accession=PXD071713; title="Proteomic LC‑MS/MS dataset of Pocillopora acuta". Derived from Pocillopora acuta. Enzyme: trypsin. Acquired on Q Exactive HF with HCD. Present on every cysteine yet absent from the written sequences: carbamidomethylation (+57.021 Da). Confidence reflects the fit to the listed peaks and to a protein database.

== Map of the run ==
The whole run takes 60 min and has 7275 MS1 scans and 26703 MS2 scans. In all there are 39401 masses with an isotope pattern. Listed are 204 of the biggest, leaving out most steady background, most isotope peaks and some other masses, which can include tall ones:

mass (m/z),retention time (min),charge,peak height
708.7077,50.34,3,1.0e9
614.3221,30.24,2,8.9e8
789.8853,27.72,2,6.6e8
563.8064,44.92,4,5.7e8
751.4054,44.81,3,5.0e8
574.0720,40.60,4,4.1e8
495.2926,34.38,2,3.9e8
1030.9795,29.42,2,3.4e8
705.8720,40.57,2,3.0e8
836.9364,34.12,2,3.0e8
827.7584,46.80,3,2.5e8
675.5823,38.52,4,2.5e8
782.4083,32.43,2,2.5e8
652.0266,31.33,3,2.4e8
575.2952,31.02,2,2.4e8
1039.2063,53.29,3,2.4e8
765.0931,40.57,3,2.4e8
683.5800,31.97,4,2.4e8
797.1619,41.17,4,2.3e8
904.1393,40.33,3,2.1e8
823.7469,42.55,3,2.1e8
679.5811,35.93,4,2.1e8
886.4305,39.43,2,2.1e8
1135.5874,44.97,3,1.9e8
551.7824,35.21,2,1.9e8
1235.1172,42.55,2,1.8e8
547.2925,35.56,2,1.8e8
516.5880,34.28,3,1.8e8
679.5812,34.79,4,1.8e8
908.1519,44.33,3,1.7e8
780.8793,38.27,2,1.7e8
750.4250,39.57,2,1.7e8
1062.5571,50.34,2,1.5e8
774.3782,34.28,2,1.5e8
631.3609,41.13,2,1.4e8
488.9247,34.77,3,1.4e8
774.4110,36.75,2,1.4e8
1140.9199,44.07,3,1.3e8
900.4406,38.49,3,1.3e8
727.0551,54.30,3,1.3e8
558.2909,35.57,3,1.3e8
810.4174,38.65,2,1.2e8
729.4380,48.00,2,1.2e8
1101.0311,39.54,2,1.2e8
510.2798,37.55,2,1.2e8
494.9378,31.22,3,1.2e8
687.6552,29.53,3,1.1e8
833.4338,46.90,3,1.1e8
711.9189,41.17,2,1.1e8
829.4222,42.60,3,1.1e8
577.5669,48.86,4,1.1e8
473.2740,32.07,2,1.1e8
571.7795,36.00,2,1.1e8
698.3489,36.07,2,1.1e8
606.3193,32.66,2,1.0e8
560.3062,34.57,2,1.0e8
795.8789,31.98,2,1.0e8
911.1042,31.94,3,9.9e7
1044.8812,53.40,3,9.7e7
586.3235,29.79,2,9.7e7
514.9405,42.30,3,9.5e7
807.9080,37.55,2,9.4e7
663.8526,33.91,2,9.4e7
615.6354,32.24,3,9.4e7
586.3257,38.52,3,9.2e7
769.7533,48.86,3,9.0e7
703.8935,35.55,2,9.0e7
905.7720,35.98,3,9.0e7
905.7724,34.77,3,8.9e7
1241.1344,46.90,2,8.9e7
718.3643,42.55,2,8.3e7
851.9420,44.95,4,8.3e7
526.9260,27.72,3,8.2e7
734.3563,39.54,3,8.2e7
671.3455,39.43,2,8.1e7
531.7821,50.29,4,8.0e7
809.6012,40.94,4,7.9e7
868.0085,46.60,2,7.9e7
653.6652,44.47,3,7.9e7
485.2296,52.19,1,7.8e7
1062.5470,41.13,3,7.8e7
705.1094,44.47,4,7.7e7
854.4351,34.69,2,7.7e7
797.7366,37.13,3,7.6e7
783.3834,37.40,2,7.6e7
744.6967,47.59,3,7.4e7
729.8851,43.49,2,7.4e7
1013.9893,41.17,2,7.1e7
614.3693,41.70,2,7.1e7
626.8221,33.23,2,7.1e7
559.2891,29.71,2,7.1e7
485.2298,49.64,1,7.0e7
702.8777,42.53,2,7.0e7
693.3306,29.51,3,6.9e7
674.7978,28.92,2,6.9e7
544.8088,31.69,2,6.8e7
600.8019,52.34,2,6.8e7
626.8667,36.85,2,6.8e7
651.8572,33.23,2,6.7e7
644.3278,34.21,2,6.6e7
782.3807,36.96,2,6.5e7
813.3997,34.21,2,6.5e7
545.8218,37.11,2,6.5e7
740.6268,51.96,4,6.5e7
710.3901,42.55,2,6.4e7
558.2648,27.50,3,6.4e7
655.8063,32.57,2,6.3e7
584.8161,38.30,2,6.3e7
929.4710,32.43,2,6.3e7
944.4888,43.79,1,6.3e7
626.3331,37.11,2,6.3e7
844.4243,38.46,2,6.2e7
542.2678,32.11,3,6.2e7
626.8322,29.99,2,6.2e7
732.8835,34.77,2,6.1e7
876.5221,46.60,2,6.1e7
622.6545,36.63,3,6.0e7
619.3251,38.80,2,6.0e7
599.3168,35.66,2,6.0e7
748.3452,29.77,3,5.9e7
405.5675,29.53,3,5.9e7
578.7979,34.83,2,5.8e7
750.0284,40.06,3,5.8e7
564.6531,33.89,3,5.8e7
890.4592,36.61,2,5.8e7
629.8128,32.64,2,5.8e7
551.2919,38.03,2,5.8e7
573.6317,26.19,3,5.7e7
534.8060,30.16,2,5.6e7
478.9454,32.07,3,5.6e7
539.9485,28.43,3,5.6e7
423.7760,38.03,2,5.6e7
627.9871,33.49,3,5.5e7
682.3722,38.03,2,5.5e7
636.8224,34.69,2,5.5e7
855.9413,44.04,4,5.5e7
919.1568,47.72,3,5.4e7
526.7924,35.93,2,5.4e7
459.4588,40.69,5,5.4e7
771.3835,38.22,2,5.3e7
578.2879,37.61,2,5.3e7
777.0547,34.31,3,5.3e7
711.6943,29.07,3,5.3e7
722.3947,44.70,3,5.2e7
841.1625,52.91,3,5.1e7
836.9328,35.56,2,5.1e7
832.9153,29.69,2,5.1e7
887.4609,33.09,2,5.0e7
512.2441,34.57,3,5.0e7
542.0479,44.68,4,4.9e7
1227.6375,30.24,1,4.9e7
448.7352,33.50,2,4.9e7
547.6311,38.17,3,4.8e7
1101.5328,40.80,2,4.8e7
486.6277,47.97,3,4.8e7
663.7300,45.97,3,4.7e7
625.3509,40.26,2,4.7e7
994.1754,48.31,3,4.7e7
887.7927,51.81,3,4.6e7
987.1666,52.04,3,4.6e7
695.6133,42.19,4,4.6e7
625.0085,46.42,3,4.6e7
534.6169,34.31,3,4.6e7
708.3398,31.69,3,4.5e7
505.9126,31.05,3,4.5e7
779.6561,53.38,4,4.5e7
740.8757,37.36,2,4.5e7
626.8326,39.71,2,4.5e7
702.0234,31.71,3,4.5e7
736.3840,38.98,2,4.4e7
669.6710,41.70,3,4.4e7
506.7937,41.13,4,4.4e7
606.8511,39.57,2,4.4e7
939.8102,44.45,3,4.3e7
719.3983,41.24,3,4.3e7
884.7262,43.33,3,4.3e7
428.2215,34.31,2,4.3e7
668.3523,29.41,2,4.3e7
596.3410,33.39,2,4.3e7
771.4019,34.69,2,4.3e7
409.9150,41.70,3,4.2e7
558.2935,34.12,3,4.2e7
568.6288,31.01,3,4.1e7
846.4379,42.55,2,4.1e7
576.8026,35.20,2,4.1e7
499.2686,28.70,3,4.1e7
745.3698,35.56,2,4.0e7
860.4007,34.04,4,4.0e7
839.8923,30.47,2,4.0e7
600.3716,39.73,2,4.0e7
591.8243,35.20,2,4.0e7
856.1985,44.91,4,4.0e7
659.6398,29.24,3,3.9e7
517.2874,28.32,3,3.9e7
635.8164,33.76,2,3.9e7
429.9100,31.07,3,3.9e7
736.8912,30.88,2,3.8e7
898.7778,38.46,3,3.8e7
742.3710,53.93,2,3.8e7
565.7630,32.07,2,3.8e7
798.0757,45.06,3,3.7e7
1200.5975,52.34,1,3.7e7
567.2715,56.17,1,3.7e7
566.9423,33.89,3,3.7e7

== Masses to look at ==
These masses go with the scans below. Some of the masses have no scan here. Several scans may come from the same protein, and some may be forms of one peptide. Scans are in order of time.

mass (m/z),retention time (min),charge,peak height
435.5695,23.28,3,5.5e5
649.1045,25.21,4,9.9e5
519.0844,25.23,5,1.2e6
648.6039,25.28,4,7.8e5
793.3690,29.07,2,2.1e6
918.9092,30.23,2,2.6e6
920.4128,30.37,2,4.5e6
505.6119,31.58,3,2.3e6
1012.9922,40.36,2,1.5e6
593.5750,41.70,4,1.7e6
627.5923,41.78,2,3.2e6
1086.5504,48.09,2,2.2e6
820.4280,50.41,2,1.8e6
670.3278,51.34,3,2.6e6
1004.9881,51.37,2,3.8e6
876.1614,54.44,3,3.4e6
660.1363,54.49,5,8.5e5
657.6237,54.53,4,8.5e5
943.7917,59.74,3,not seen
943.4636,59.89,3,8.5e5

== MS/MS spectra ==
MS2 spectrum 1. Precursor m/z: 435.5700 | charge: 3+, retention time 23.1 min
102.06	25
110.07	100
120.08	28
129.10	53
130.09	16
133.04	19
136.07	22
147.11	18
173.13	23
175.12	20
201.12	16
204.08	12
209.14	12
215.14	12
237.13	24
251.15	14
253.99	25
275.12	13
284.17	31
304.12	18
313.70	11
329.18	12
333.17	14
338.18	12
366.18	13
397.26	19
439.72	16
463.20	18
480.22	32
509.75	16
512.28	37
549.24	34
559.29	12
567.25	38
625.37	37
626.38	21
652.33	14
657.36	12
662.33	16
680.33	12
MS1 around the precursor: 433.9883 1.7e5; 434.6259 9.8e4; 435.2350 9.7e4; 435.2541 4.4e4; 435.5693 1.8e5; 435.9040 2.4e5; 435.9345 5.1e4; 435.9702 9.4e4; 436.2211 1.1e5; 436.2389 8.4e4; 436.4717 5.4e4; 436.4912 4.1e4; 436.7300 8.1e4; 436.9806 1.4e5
Leading candidate: HVNESLLDLHK
Posterior probability: 99%
Also possible: none close
From: Ferritin (PMEA_00022885, A0AAU9XFS4, Pocillopora meandrina)
Peak labels: {"147.11": "y1", "284.17": "y2", "397.26": "y3", "512.28": "y4", "625.37": "y5", "237.13": "b2", "480.22": "b4", "567.25": "b5", "680.33": "b6", "129.10": "y1-H2O", "130.09": "y1-NH3", "333.17": "b3-H2O", "549.24": "b5-H2O", "275.12": "b5-H2O++", "662.33": "b6-H2O", "209.14": "a2", "173.13": "internal SL-CO", "201.12": "internal SL", "251.15": "internal LH", "366.18": "internal DLH", "102.06": "E immonium", "110.07": "H immonium"}

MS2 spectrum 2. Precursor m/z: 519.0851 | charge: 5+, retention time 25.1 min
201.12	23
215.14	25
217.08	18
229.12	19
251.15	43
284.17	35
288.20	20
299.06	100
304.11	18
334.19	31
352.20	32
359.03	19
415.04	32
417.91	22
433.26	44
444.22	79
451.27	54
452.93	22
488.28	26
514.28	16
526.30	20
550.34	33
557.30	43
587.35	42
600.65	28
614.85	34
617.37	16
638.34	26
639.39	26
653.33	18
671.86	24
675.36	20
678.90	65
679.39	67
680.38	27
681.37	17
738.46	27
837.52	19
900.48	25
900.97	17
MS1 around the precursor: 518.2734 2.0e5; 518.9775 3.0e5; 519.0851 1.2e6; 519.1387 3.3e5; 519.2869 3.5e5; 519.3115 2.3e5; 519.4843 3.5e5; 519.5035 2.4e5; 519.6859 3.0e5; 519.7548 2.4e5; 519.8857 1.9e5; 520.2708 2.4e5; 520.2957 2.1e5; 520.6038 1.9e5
Leading candidate: IHTVVELDENNKPHQVVILEHK
Posterior probability: 99%
Also possible: none close
From: Uncharacterized protein (pdam_00012611, A0A3M6UCY8, Pocillopora damicornis)
Peak labels: {"284.17": "y2", "526.30": "y4", "639.39": "y5", "738.46": "y6", "837.52": "y7", "900.48": "y15++", "600.65": "y15+++", "638.34": "y16+++", "251.15": "b2", "352.20": "b3", "451.27": "b4", "550.34": "b5", "334.19": "b3-H2O", "433.26": "b4-H2O"}

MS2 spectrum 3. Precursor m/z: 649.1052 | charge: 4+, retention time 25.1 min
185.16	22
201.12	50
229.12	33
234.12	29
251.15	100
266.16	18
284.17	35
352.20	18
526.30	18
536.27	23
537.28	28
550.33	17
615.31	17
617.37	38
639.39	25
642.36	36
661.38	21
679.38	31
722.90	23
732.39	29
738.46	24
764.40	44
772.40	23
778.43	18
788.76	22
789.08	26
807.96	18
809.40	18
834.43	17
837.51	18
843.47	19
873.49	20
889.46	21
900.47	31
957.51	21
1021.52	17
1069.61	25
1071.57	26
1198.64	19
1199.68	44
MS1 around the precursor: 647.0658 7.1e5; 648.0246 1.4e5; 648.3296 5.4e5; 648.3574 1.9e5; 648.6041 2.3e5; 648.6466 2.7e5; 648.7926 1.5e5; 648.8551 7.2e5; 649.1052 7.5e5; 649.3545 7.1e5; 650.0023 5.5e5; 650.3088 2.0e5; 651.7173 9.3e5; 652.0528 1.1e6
Leading candidate: IHTVVELDENNKPHQVVILEHK at M+2
Posterior probability: 98%
Also possible: none close
From: Uncharacterized protein (pdam_00012611, A0A3M6UCY8, Pocillopora damicornis)
Peak labels: {"284.17": "y2", "526.30": "y4", "639.39": "y5", "738.46": "y6", "837.51": "y7", "1199.68": "y10", "778.43": "y13++", "900.47": "y15++", "1021.52": "y17++", "251.15": "b2", "352.20": "b3", "550.33": "b5", "679.38": "b6", "266.16": "y2-H2O", "834.43": "y14-NH3++", "661.38": "b6-H2O", "201.12": "internal TV", "229.12": "internal VE"}

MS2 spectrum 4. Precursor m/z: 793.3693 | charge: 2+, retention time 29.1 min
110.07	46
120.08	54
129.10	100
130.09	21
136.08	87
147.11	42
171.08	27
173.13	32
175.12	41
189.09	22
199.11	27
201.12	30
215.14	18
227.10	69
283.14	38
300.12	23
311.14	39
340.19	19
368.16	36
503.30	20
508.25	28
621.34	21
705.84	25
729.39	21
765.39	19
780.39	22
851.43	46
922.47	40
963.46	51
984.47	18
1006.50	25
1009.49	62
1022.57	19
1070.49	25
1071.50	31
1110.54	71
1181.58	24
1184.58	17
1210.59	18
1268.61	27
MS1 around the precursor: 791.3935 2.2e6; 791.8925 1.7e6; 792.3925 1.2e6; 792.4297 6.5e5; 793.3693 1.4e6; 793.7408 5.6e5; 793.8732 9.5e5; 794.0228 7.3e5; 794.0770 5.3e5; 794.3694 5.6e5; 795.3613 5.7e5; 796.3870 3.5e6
Leading candidate: SSPELSAM[+15.9949]FDSIQR at M+2
Posterior probability: 60%
Also possible: none close
From: TATA-binding protein interacting (TIP20) domain-containing protein (PMEA_00019662, A0AAU9XBA7, Pocillopora meandrina), if the peptide is right
Peak labels: {"175.12": "y1", "503.30": "y4", "765.39": "y6", "1070.49": "y9", "1006.50": "y9-CH4SO", "120.08": "F immonium", "1071.50": "y9 13C"}

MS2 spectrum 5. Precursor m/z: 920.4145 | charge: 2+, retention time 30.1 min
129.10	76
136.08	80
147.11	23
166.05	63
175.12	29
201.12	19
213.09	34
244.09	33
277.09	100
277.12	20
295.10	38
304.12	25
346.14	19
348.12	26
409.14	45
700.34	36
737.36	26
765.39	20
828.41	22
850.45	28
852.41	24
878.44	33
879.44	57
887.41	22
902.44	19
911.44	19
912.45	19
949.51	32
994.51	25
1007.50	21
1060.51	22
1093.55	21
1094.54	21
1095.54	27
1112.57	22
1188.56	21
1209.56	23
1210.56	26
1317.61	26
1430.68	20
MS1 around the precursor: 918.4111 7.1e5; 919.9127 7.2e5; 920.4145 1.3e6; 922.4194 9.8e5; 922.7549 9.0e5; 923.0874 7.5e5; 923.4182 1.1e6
Leading candidate: unassigned

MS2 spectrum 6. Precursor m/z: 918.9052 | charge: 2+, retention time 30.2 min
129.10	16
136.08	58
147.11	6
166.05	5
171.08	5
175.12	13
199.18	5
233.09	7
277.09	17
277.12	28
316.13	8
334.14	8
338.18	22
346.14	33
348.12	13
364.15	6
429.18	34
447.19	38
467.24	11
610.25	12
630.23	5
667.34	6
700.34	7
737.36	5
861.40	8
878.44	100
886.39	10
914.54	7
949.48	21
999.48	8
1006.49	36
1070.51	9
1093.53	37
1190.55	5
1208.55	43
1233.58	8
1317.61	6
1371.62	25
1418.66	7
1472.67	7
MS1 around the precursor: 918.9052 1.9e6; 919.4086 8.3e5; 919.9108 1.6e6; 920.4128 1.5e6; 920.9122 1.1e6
Leading candidate: M[+15.9949]EAAGQYALGEYQFDK
Posterior probability: 99%
Also possible: none close
From: a variant or close relative of Ferritin (PMEA_00022885, A0AAU9XFS4, Pocillopora meandrina)
Peak labels: {"147.11": "y1", "886.39": "y7", "999.48": "y8", "1070.51": "y9", "1233.58": "y10", "1418.66": "y12", "277.09": "b2", "348.12": "b3", "129.10": "y1-H2O", "1472.67": "y13-NH3", "136.08": "Y immonium"}

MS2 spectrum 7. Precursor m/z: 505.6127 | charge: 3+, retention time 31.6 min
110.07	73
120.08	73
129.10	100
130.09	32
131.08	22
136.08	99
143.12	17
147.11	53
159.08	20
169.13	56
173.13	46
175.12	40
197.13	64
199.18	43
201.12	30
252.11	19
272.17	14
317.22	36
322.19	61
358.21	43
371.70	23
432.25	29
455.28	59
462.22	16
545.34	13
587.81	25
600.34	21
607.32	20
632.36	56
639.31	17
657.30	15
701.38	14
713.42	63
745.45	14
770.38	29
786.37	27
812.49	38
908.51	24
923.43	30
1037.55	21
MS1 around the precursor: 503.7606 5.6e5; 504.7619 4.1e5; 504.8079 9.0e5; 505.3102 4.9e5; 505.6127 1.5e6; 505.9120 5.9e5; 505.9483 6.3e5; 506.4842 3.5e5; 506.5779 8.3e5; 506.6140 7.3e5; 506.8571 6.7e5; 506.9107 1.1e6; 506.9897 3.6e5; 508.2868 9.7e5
Leading candidate: ILNHEYLSIDGLK
Posterior probability: 99%
Also possible: none close
From: Aspartate aminotransferase (pdam_00007258, A0A3M6UMV2, Pocillopora damicornis)
Peak labels: {"147.11": "y1", "317.22": "y3", "432.25": "y4", "545.34": "y5", "632.36": "y6", "745.45": "y7", "908.51": "y8", "1037.55": "y9", "587.81": "y10++", "701.38": "y12++", "607.32": "b5", "770.38": "b6", "129.10": "y1-H2O", "130.09": "y1-NH3", "199.18": "a2", "110.07": "H immonium", "136.08": "Y immonium"}

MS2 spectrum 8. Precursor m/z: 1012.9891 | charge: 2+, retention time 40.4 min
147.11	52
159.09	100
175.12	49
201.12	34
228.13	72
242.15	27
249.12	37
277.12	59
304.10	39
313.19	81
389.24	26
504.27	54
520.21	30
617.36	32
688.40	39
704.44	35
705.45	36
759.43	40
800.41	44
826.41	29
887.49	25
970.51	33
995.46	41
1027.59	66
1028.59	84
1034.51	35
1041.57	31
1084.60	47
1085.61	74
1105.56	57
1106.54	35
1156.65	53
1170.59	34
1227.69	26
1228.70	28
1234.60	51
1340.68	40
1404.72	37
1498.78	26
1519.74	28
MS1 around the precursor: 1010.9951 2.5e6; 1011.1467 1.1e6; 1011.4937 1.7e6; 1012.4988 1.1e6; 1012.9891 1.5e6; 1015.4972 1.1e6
Leading candidate: FEWGTGLEAM[+15.9949]QAALDLEK
Posterior probability: 99%
Also possible: none close
From: Ferritin (PMEA_00022885, A0AAU9XFS4, Pocillopora meandrina)
Peak labels: {"147.11": "y1", "389.24": "y3", "504.27": "y4", "617.36": "y5", "688.40": "y6", "759.43": "y7", "887.49": "y8", "1034.51": "y9", "1105.56": "y10", "1234.60": "y11", "1404.72": "y13", "277.12": "b2", "520.21": "b4", "1170.59": "y11-CH4SO", "1498.78": "y15-CH4SO", "249.12": "a2", "159.09": "W immonium"}

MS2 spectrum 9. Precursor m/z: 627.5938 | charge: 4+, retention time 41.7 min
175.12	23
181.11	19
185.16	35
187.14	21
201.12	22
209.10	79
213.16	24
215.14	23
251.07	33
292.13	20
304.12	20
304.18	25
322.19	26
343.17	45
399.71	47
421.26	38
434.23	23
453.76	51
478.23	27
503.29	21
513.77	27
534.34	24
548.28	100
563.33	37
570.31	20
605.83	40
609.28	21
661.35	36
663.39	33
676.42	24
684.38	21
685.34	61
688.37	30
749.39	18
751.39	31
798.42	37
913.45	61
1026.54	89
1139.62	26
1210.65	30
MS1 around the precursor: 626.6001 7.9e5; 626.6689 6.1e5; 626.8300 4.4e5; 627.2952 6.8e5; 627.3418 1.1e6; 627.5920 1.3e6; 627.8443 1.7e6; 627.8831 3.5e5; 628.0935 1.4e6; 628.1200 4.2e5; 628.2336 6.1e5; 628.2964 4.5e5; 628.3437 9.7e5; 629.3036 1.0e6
Leading candidate: HALVLEKDVYQALLDLHNTASR at M+1
Posterior probability: 99%
Also possible: none close
From: Ferritin (PMEA_00022885, A0AAU9XFS4, Pocillopora meandrina)
Peak labels: {"175.12": "y1", "434.23": "y4", "548.28": "y5", "685.34": "y6", "343.17": "y6++", "798.42": "y7", "399.71": "y7++", "913.45": "y8", "1026.54": "y9", "513.77": "y9++", "1139.62": "y10", "570.31": "y10++", "1210.65": "y11", "605.83": "y11++", "751.39": "y13++", "209.10": "b2", "322.19": "b3", "421.26": "b4", "534.34": "b5", "663.39": "b6", "453.76": "b8++", "503.29": "b9++", "684.38": "b12++", "661.35": "y12-NH3++", "304.18": "b3-H2O", "181.11": "a2", "185.16": "internal LV-CO", "213.16": "internal LV", "292.13": "internal YQ"}

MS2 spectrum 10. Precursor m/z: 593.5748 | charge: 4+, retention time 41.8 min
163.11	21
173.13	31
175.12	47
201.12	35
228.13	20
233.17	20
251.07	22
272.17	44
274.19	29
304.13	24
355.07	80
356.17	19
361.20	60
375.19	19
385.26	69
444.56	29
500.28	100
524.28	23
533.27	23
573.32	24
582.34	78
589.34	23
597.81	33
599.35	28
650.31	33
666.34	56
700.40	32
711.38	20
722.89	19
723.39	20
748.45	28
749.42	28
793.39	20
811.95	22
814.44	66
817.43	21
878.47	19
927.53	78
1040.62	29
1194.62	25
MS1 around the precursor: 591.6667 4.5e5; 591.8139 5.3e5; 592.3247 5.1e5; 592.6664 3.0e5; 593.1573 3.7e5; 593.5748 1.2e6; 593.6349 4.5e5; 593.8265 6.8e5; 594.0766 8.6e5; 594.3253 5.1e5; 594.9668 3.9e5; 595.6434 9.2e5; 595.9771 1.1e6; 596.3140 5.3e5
Leading candidate: ELLTRSNIIDCLADEAILRR
Posterior probability: 90%
Also possible: none close
From: Protein kinase domain-containing protein (pdam_00022591, A0A3M6UTZ1, Pocillopora damicornis)
Peak labels: {"175.12": "y1", "666.34": "y11++", "444.56": "y11+++", "722.89": "y12++", "700.40": "b6", "814.44": "b7", "927.53": "b8", "1040.62": "b9", "723.39": "y12++ 13C"}

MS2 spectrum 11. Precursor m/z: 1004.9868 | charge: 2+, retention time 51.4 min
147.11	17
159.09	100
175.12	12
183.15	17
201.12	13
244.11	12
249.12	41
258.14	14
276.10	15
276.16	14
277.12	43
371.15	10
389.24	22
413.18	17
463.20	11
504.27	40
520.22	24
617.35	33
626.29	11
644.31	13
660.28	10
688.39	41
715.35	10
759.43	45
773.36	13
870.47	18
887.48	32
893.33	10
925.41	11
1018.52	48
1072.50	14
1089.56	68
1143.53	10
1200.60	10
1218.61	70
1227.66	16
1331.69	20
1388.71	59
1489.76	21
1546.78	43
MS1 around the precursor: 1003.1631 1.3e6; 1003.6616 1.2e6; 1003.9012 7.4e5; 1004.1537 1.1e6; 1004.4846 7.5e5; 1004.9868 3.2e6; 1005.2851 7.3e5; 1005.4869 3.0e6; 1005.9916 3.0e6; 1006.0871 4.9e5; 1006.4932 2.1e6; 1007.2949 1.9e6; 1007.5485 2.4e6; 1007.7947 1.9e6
Compared with scan 8, the neutral mass is about 16.00 Da lighter. Shared peaks include that scan's b4, y1, y3, y4, y5, y6, y7 and y8. Shifted by that mass: scan 8's y9 to 1018.52, y10 to 1089.56, y11 to 1218.61, y13 to 1388.71.
Leading candidate: FEWGTGLEAMQAALDLEK
Posterior probability: 99%
Also possible: none close
From: Ferritin (PMEA_00022885, A0AAU9XFS4, Pocillopora meandrina)
Peak labels: {"147.11": "y1", "276.16": "y2", "389.24": "y3", "504.27": "y4", "617.35": "y5", "688.39": "y6", "759.43": "y7", "887.48": "y8", "1018.52": "y9", "1089.56": "y10", "1218.61": "y11", "1331.69": "y12", "1388.71": "y13", "1489.76": "y14", "1546.78": "y15", "277.12": "b2", "463.20": "b3", "520.22": "b4", "258.14": "y2-H2O", "870.47": "y8-NH3", "1200.60": "y11-H2O", "660.28": "b6-H2O", "773.36": "b7-H2O", "249.12": "a2", "244.11": "internal WG", "159.09": "W immonium"}

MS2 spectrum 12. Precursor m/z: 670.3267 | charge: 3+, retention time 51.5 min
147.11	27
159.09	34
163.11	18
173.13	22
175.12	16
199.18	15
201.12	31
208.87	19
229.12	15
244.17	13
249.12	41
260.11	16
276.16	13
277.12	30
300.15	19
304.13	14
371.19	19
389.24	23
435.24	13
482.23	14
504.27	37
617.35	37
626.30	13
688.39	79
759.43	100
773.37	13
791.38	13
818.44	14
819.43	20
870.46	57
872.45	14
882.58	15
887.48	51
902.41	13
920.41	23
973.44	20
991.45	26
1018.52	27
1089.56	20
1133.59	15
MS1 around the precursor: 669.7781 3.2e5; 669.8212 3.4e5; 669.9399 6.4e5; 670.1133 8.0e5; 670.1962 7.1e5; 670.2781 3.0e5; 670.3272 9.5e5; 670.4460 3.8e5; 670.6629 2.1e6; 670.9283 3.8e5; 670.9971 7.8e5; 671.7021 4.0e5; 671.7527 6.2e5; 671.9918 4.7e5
Same neutral mass as scan 11, in a different charge state and at about the same time. Shared peaks include scan 11's y3, y4, y5, y6, y7, y8, y9 and y10.
Leading candidate: FEWGTGLEAMQAALDLEK
Posterior probability: 99%
Also possible: none close
From: Ferritin (PMEA_00022885, A0AAU9XFS4, Pocillopora meandrina)
Peak labels: {"147.11": "y1", "276.16": "y2", "389.24": "y3", "504.27": "y4", "617.35": "y5", "688.39": "y6", "759.43": "y7", "887.48": "y8", "1018.52": "y9", "1089.56": "y10", "277.12": "b2", "791.38": "b7", "920.41": "b8", "991.45": "b9", "870.46": "y8-NH3", "435.24": "y8-H2O++", "773.37": "b7-H2O", "902.41": "b8-H2O", "973.44": "b9-H2O", "249.12": "a2", "201.12": "internal LD-CO", "229.12": "internal LD", "260.11": "internal MQ", "300.15": "internal GLE", "371.19": "internal GLEA", "159.09": "W immonium"}

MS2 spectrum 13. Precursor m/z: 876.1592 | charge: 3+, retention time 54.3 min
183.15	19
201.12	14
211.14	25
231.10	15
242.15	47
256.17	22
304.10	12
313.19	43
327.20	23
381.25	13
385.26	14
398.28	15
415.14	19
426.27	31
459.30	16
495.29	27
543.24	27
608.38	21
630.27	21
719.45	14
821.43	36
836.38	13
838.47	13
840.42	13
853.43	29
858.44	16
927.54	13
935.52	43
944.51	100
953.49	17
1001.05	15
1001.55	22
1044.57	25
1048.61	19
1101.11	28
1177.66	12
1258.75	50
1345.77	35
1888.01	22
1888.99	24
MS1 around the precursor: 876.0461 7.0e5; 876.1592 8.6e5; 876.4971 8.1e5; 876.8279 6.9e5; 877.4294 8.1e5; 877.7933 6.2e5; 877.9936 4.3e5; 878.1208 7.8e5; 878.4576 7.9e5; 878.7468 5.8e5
Leading candidate: AVAALLSIPDSDKSPLLSEFLAQIK
Posterior probability: 99%
Also possible: none close
From: a variant or close relative of TATA-binding protein interacting (TIP20) domain-containing protein (PMEA_00019662, A0AAU9XBA7, Pocillopora meandrina)
Peak labels: {"459.30": "y4", "719.45": "y6", "935.52": "y8", "1048.61": "y9", "1258.75": "y11", "1345.77": "y12", "838.47": "y15++", "1888.01": "y17", "944.51": "y17++", "1001.05": "y18++", "1044.57": "y19++", "1101.11": "y20++", "242.15": "b3", "313.19": "b4", "426.27": "b5", "608.38": "b7-H2O", "398.28": "a5", "183.15": "internal IP-CO", "201.12": "internal LS", "211.14": "internal IP", "256.17": "internal AAL", "543.24": "internal PDSDK", "1001.55": "y18++ 13C"}

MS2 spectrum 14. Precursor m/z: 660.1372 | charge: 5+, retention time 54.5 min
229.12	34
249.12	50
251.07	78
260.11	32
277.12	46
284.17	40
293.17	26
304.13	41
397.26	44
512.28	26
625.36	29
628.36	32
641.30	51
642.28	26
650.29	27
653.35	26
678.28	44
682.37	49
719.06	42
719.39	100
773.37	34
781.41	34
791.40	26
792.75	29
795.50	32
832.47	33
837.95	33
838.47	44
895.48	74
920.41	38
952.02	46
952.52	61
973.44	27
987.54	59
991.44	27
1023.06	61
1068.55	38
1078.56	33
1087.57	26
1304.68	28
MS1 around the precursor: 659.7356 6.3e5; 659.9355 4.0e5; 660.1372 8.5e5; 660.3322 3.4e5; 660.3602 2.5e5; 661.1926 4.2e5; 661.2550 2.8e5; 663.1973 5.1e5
Leading candidate: FEWGTGLEAMQAALDLEKHVNESLLDLHK at M+2
Posterior probability: 95%
Also possible: none close
From: Ferritin (PMEA_00022885, A0AAU9XFS4, Pocillopora meandrina)
Peak labels: {"284.17": "y2", "397.26": "y3", "512.28": "y4", "625.36": "y5", "1068.55": "y9", "1304.68": "y11", "781.41": "y13++", "837.95": "y14++", "895.48": "y15++", "952.02": "y16++", "987.54": "y17++", "1023.06": "y18++", "682.37": "y18+++", "277.12": "b2", "678.28": "b6", "920.41": "b8", "991.44": "b9", "1078.56": "y19-NH3++", "773.37": "b7-H2O", "973.44": "b9-H2O", "249.12": "a2", "650.29": "a6", "229.12": "internal LD", "260.11": "internal MQ", "952.52": "y16++ 13C"}

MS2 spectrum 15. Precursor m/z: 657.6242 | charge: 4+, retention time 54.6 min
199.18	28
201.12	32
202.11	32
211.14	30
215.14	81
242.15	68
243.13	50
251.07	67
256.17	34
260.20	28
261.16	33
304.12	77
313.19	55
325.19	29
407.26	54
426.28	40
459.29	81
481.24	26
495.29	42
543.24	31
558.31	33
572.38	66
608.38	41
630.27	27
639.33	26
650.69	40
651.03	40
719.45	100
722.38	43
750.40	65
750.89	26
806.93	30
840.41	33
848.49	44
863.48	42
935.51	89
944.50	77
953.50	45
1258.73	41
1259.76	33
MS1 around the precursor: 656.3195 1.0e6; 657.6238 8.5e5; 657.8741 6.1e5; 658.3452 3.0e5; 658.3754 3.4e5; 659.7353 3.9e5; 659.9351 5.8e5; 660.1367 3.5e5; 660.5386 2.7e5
Leading candidate: AVAALLSIPDSDKSPLLSEFLAQIK at M+1
Posterior probability: 90%
Also possible: none close
From: a variant or close relative of TATA-binding protein interacting (TIP20) domain-containing protein (PMEA_00019662, A0AAU9XBA7, Pocillopora meandrina)
Peak labels: {"260.20": "y2", "459.29": "y4", "572.38": "y5", "719.45": "y6", "848.49": "y7", "935.51": "y8", "1258.73": "y11", "944.50": "y17++", "242.15": "b3", "313.19": "b4", "426.28": "b5", "608.38": "b7-H2O", "256.17": "internal AAL", "543.24": "internal PDSDK", "630.27": "internal PDSDKS"}

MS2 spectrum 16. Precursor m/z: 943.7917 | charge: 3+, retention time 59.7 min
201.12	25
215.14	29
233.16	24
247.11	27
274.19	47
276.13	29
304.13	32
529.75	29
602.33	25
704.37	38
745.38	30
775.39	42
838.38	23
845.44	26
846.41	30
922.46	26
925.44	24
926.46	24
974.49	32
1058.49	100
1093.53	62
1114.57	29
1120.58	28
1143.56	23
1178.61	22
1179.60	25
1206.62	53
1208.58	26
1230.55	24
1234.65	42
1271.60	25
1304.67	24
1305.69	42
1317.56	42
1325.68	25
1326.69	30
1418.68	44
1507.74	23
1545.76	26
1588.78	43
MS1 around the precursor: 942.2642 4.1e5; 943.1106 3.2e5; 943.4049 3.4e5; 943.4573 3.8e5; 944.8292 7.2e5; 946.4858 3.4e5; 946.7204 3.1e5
Leading candidate: LFPLFDIAYQGFVSGDPDEDAWAVR at M+1
Posterior probability: 90%
Also possible: none close
From: Aspartate aminotransferase (pdam_00007258, A0A3M6UMV2, Pocillopora damicornis)
Peak labels: {"274.19": "y2", "602.33": "y5", "846.41": "y7", "1058.49": "y9", "529.75": "y9++", "1230.55": "y11", "1317.56": "y12", "233.16": "a2"}

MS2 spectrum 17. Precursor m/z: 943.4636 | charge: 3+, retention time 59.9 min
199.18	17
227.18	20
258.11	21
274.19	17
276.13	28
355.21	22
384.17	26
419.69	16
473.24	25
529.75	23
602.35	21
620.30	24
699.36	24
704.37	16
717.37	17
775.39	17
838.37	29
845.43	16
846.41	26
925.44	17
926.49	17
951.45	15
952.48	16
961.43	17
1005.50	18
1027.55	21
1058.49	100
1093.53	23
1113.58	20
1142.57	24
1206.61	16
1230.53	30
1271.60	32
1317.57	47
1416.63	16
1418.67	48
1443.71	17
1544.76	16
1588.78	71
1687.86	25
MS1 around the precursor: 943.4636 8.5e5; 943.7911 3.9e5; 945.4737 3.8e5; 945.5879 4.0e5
Leading candidate: LFPLFDIAYQGFVSGDPDEDAWAVR
Posterior probability: 90%
Also possible: none close
From: Aspartate aminotransferase (pdam_00007258, A0A3M6UMV2, Pocillopora damicornis)
Peak labels: {"274.19": "y2", "602.35": "y5", "717.37": "y6", "846.41": "y7", "961.43": "y8", "1058.49": "y9", "529.75": "y9++", "1230.53": "y11", "1317.57": "y12", "1416.63": "y13", "699.36": "y6-H2O", "473.24": "internal PLFD"}

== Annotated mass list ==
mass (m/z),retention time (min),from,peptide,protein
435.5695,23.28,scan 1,HVNESLLDLHK,Ferritin (A0AAU9XFS4)
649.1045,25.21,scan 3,IHTVVELDENNKPHQVVILEHK at M+2,Uncharacterized protein (A0A3M6UCY8)
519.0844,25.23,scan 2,IHTVVELDENNKPHQVVILEHK,Uncharacterized protein (A0A3M6UCY8)
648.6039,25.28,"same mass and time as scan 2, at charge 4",IHTVVELDENNKPHQVVILEHK,Uncharacterized protein (A0A3M6UCY8)
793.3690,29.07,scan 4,SSPELSAM[+15.9949]FDSIQR at M+2 (uncertain),"TATA-binding protein interacting (TIP20) domain-containing protein (A0AAU9XBA7), if the peptide is right"
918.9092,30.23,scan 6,M[+15.9949]EAAGQYALGEYQFDK,a variant or close relative of Ferritin (A0AAU9XFS4)
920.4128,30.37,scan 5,no label,-
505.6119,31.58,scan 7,ILNHEYLSIDGLK,Aspartate aminotransferase (A0A3M6UMV2)
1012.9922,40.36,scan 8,FEWGTGLEAM[+15.9949]QAALDLEK,Ferritin (A0AAU9XFS4)
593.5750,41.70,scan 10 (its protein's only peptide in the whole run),ELLTRSNIIDCLADEAILRR,Protein kinase domain-containing protein (A0A3M6UTZ1) (rests on one peptide)
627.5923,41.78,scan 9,HALVLEKDVYQALLDLHNTASR at M+1,Ferritin (A0AAU9XFS4)
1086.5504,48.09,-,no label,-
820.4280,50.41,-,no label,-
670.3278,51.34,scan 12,FEWGTGLEAMQAALDLEK,Ferritin (A0AAU9XFS4)
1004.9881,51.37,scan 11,FEWGTGLEAMQAALDLEK,Ferritin (A0AAU9XFS4)
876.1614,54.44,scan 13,AVAALLSIPDSDKSPLLSEFLAQIK,a variant or close relative of TATA-binding protein interacting (TIP20) domain-containing protein (A0AAU9XBA7)
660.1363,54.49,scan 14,FEWGTGLEAMQAALDLEKHVNESLLDLHK at M+2,Ferritin (A0AAU9XFS4)
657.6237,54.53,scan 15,AVAALLSIPDSDKSPLLSEFLAQIK at M+1,a variant or close relative of TATA-binding protein interacting (TIP20) domain-containing protein (A0AAU9XBA7)
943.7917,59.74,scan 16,LFPLFDIAYQGFVSGDPDEDAWAVR at M+1,Aspartate aminotransferase (A0A3M6UMV2)
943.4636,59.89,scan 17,LFPLFDIAYQGFVSGDPDEDAWAVR,Aspartate aminotransferase (A0A3M6UMV2)

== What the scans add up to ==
- Scans 1, 6, 8, 9, 11, 12 and 14: 5 peptides of Ferritin (PMEA_00022885, A0AAU9XFS4, Pocillopora meandrina) or of its close relatives.
- Scans 7, 16 and 17: 2 peptides of Aspartate aminotransferase (pdam_00007258, A0A3M6UMV2, Pocillopora damicornis). These scans cover residues 69-81 and 218-242 of its 414 residues.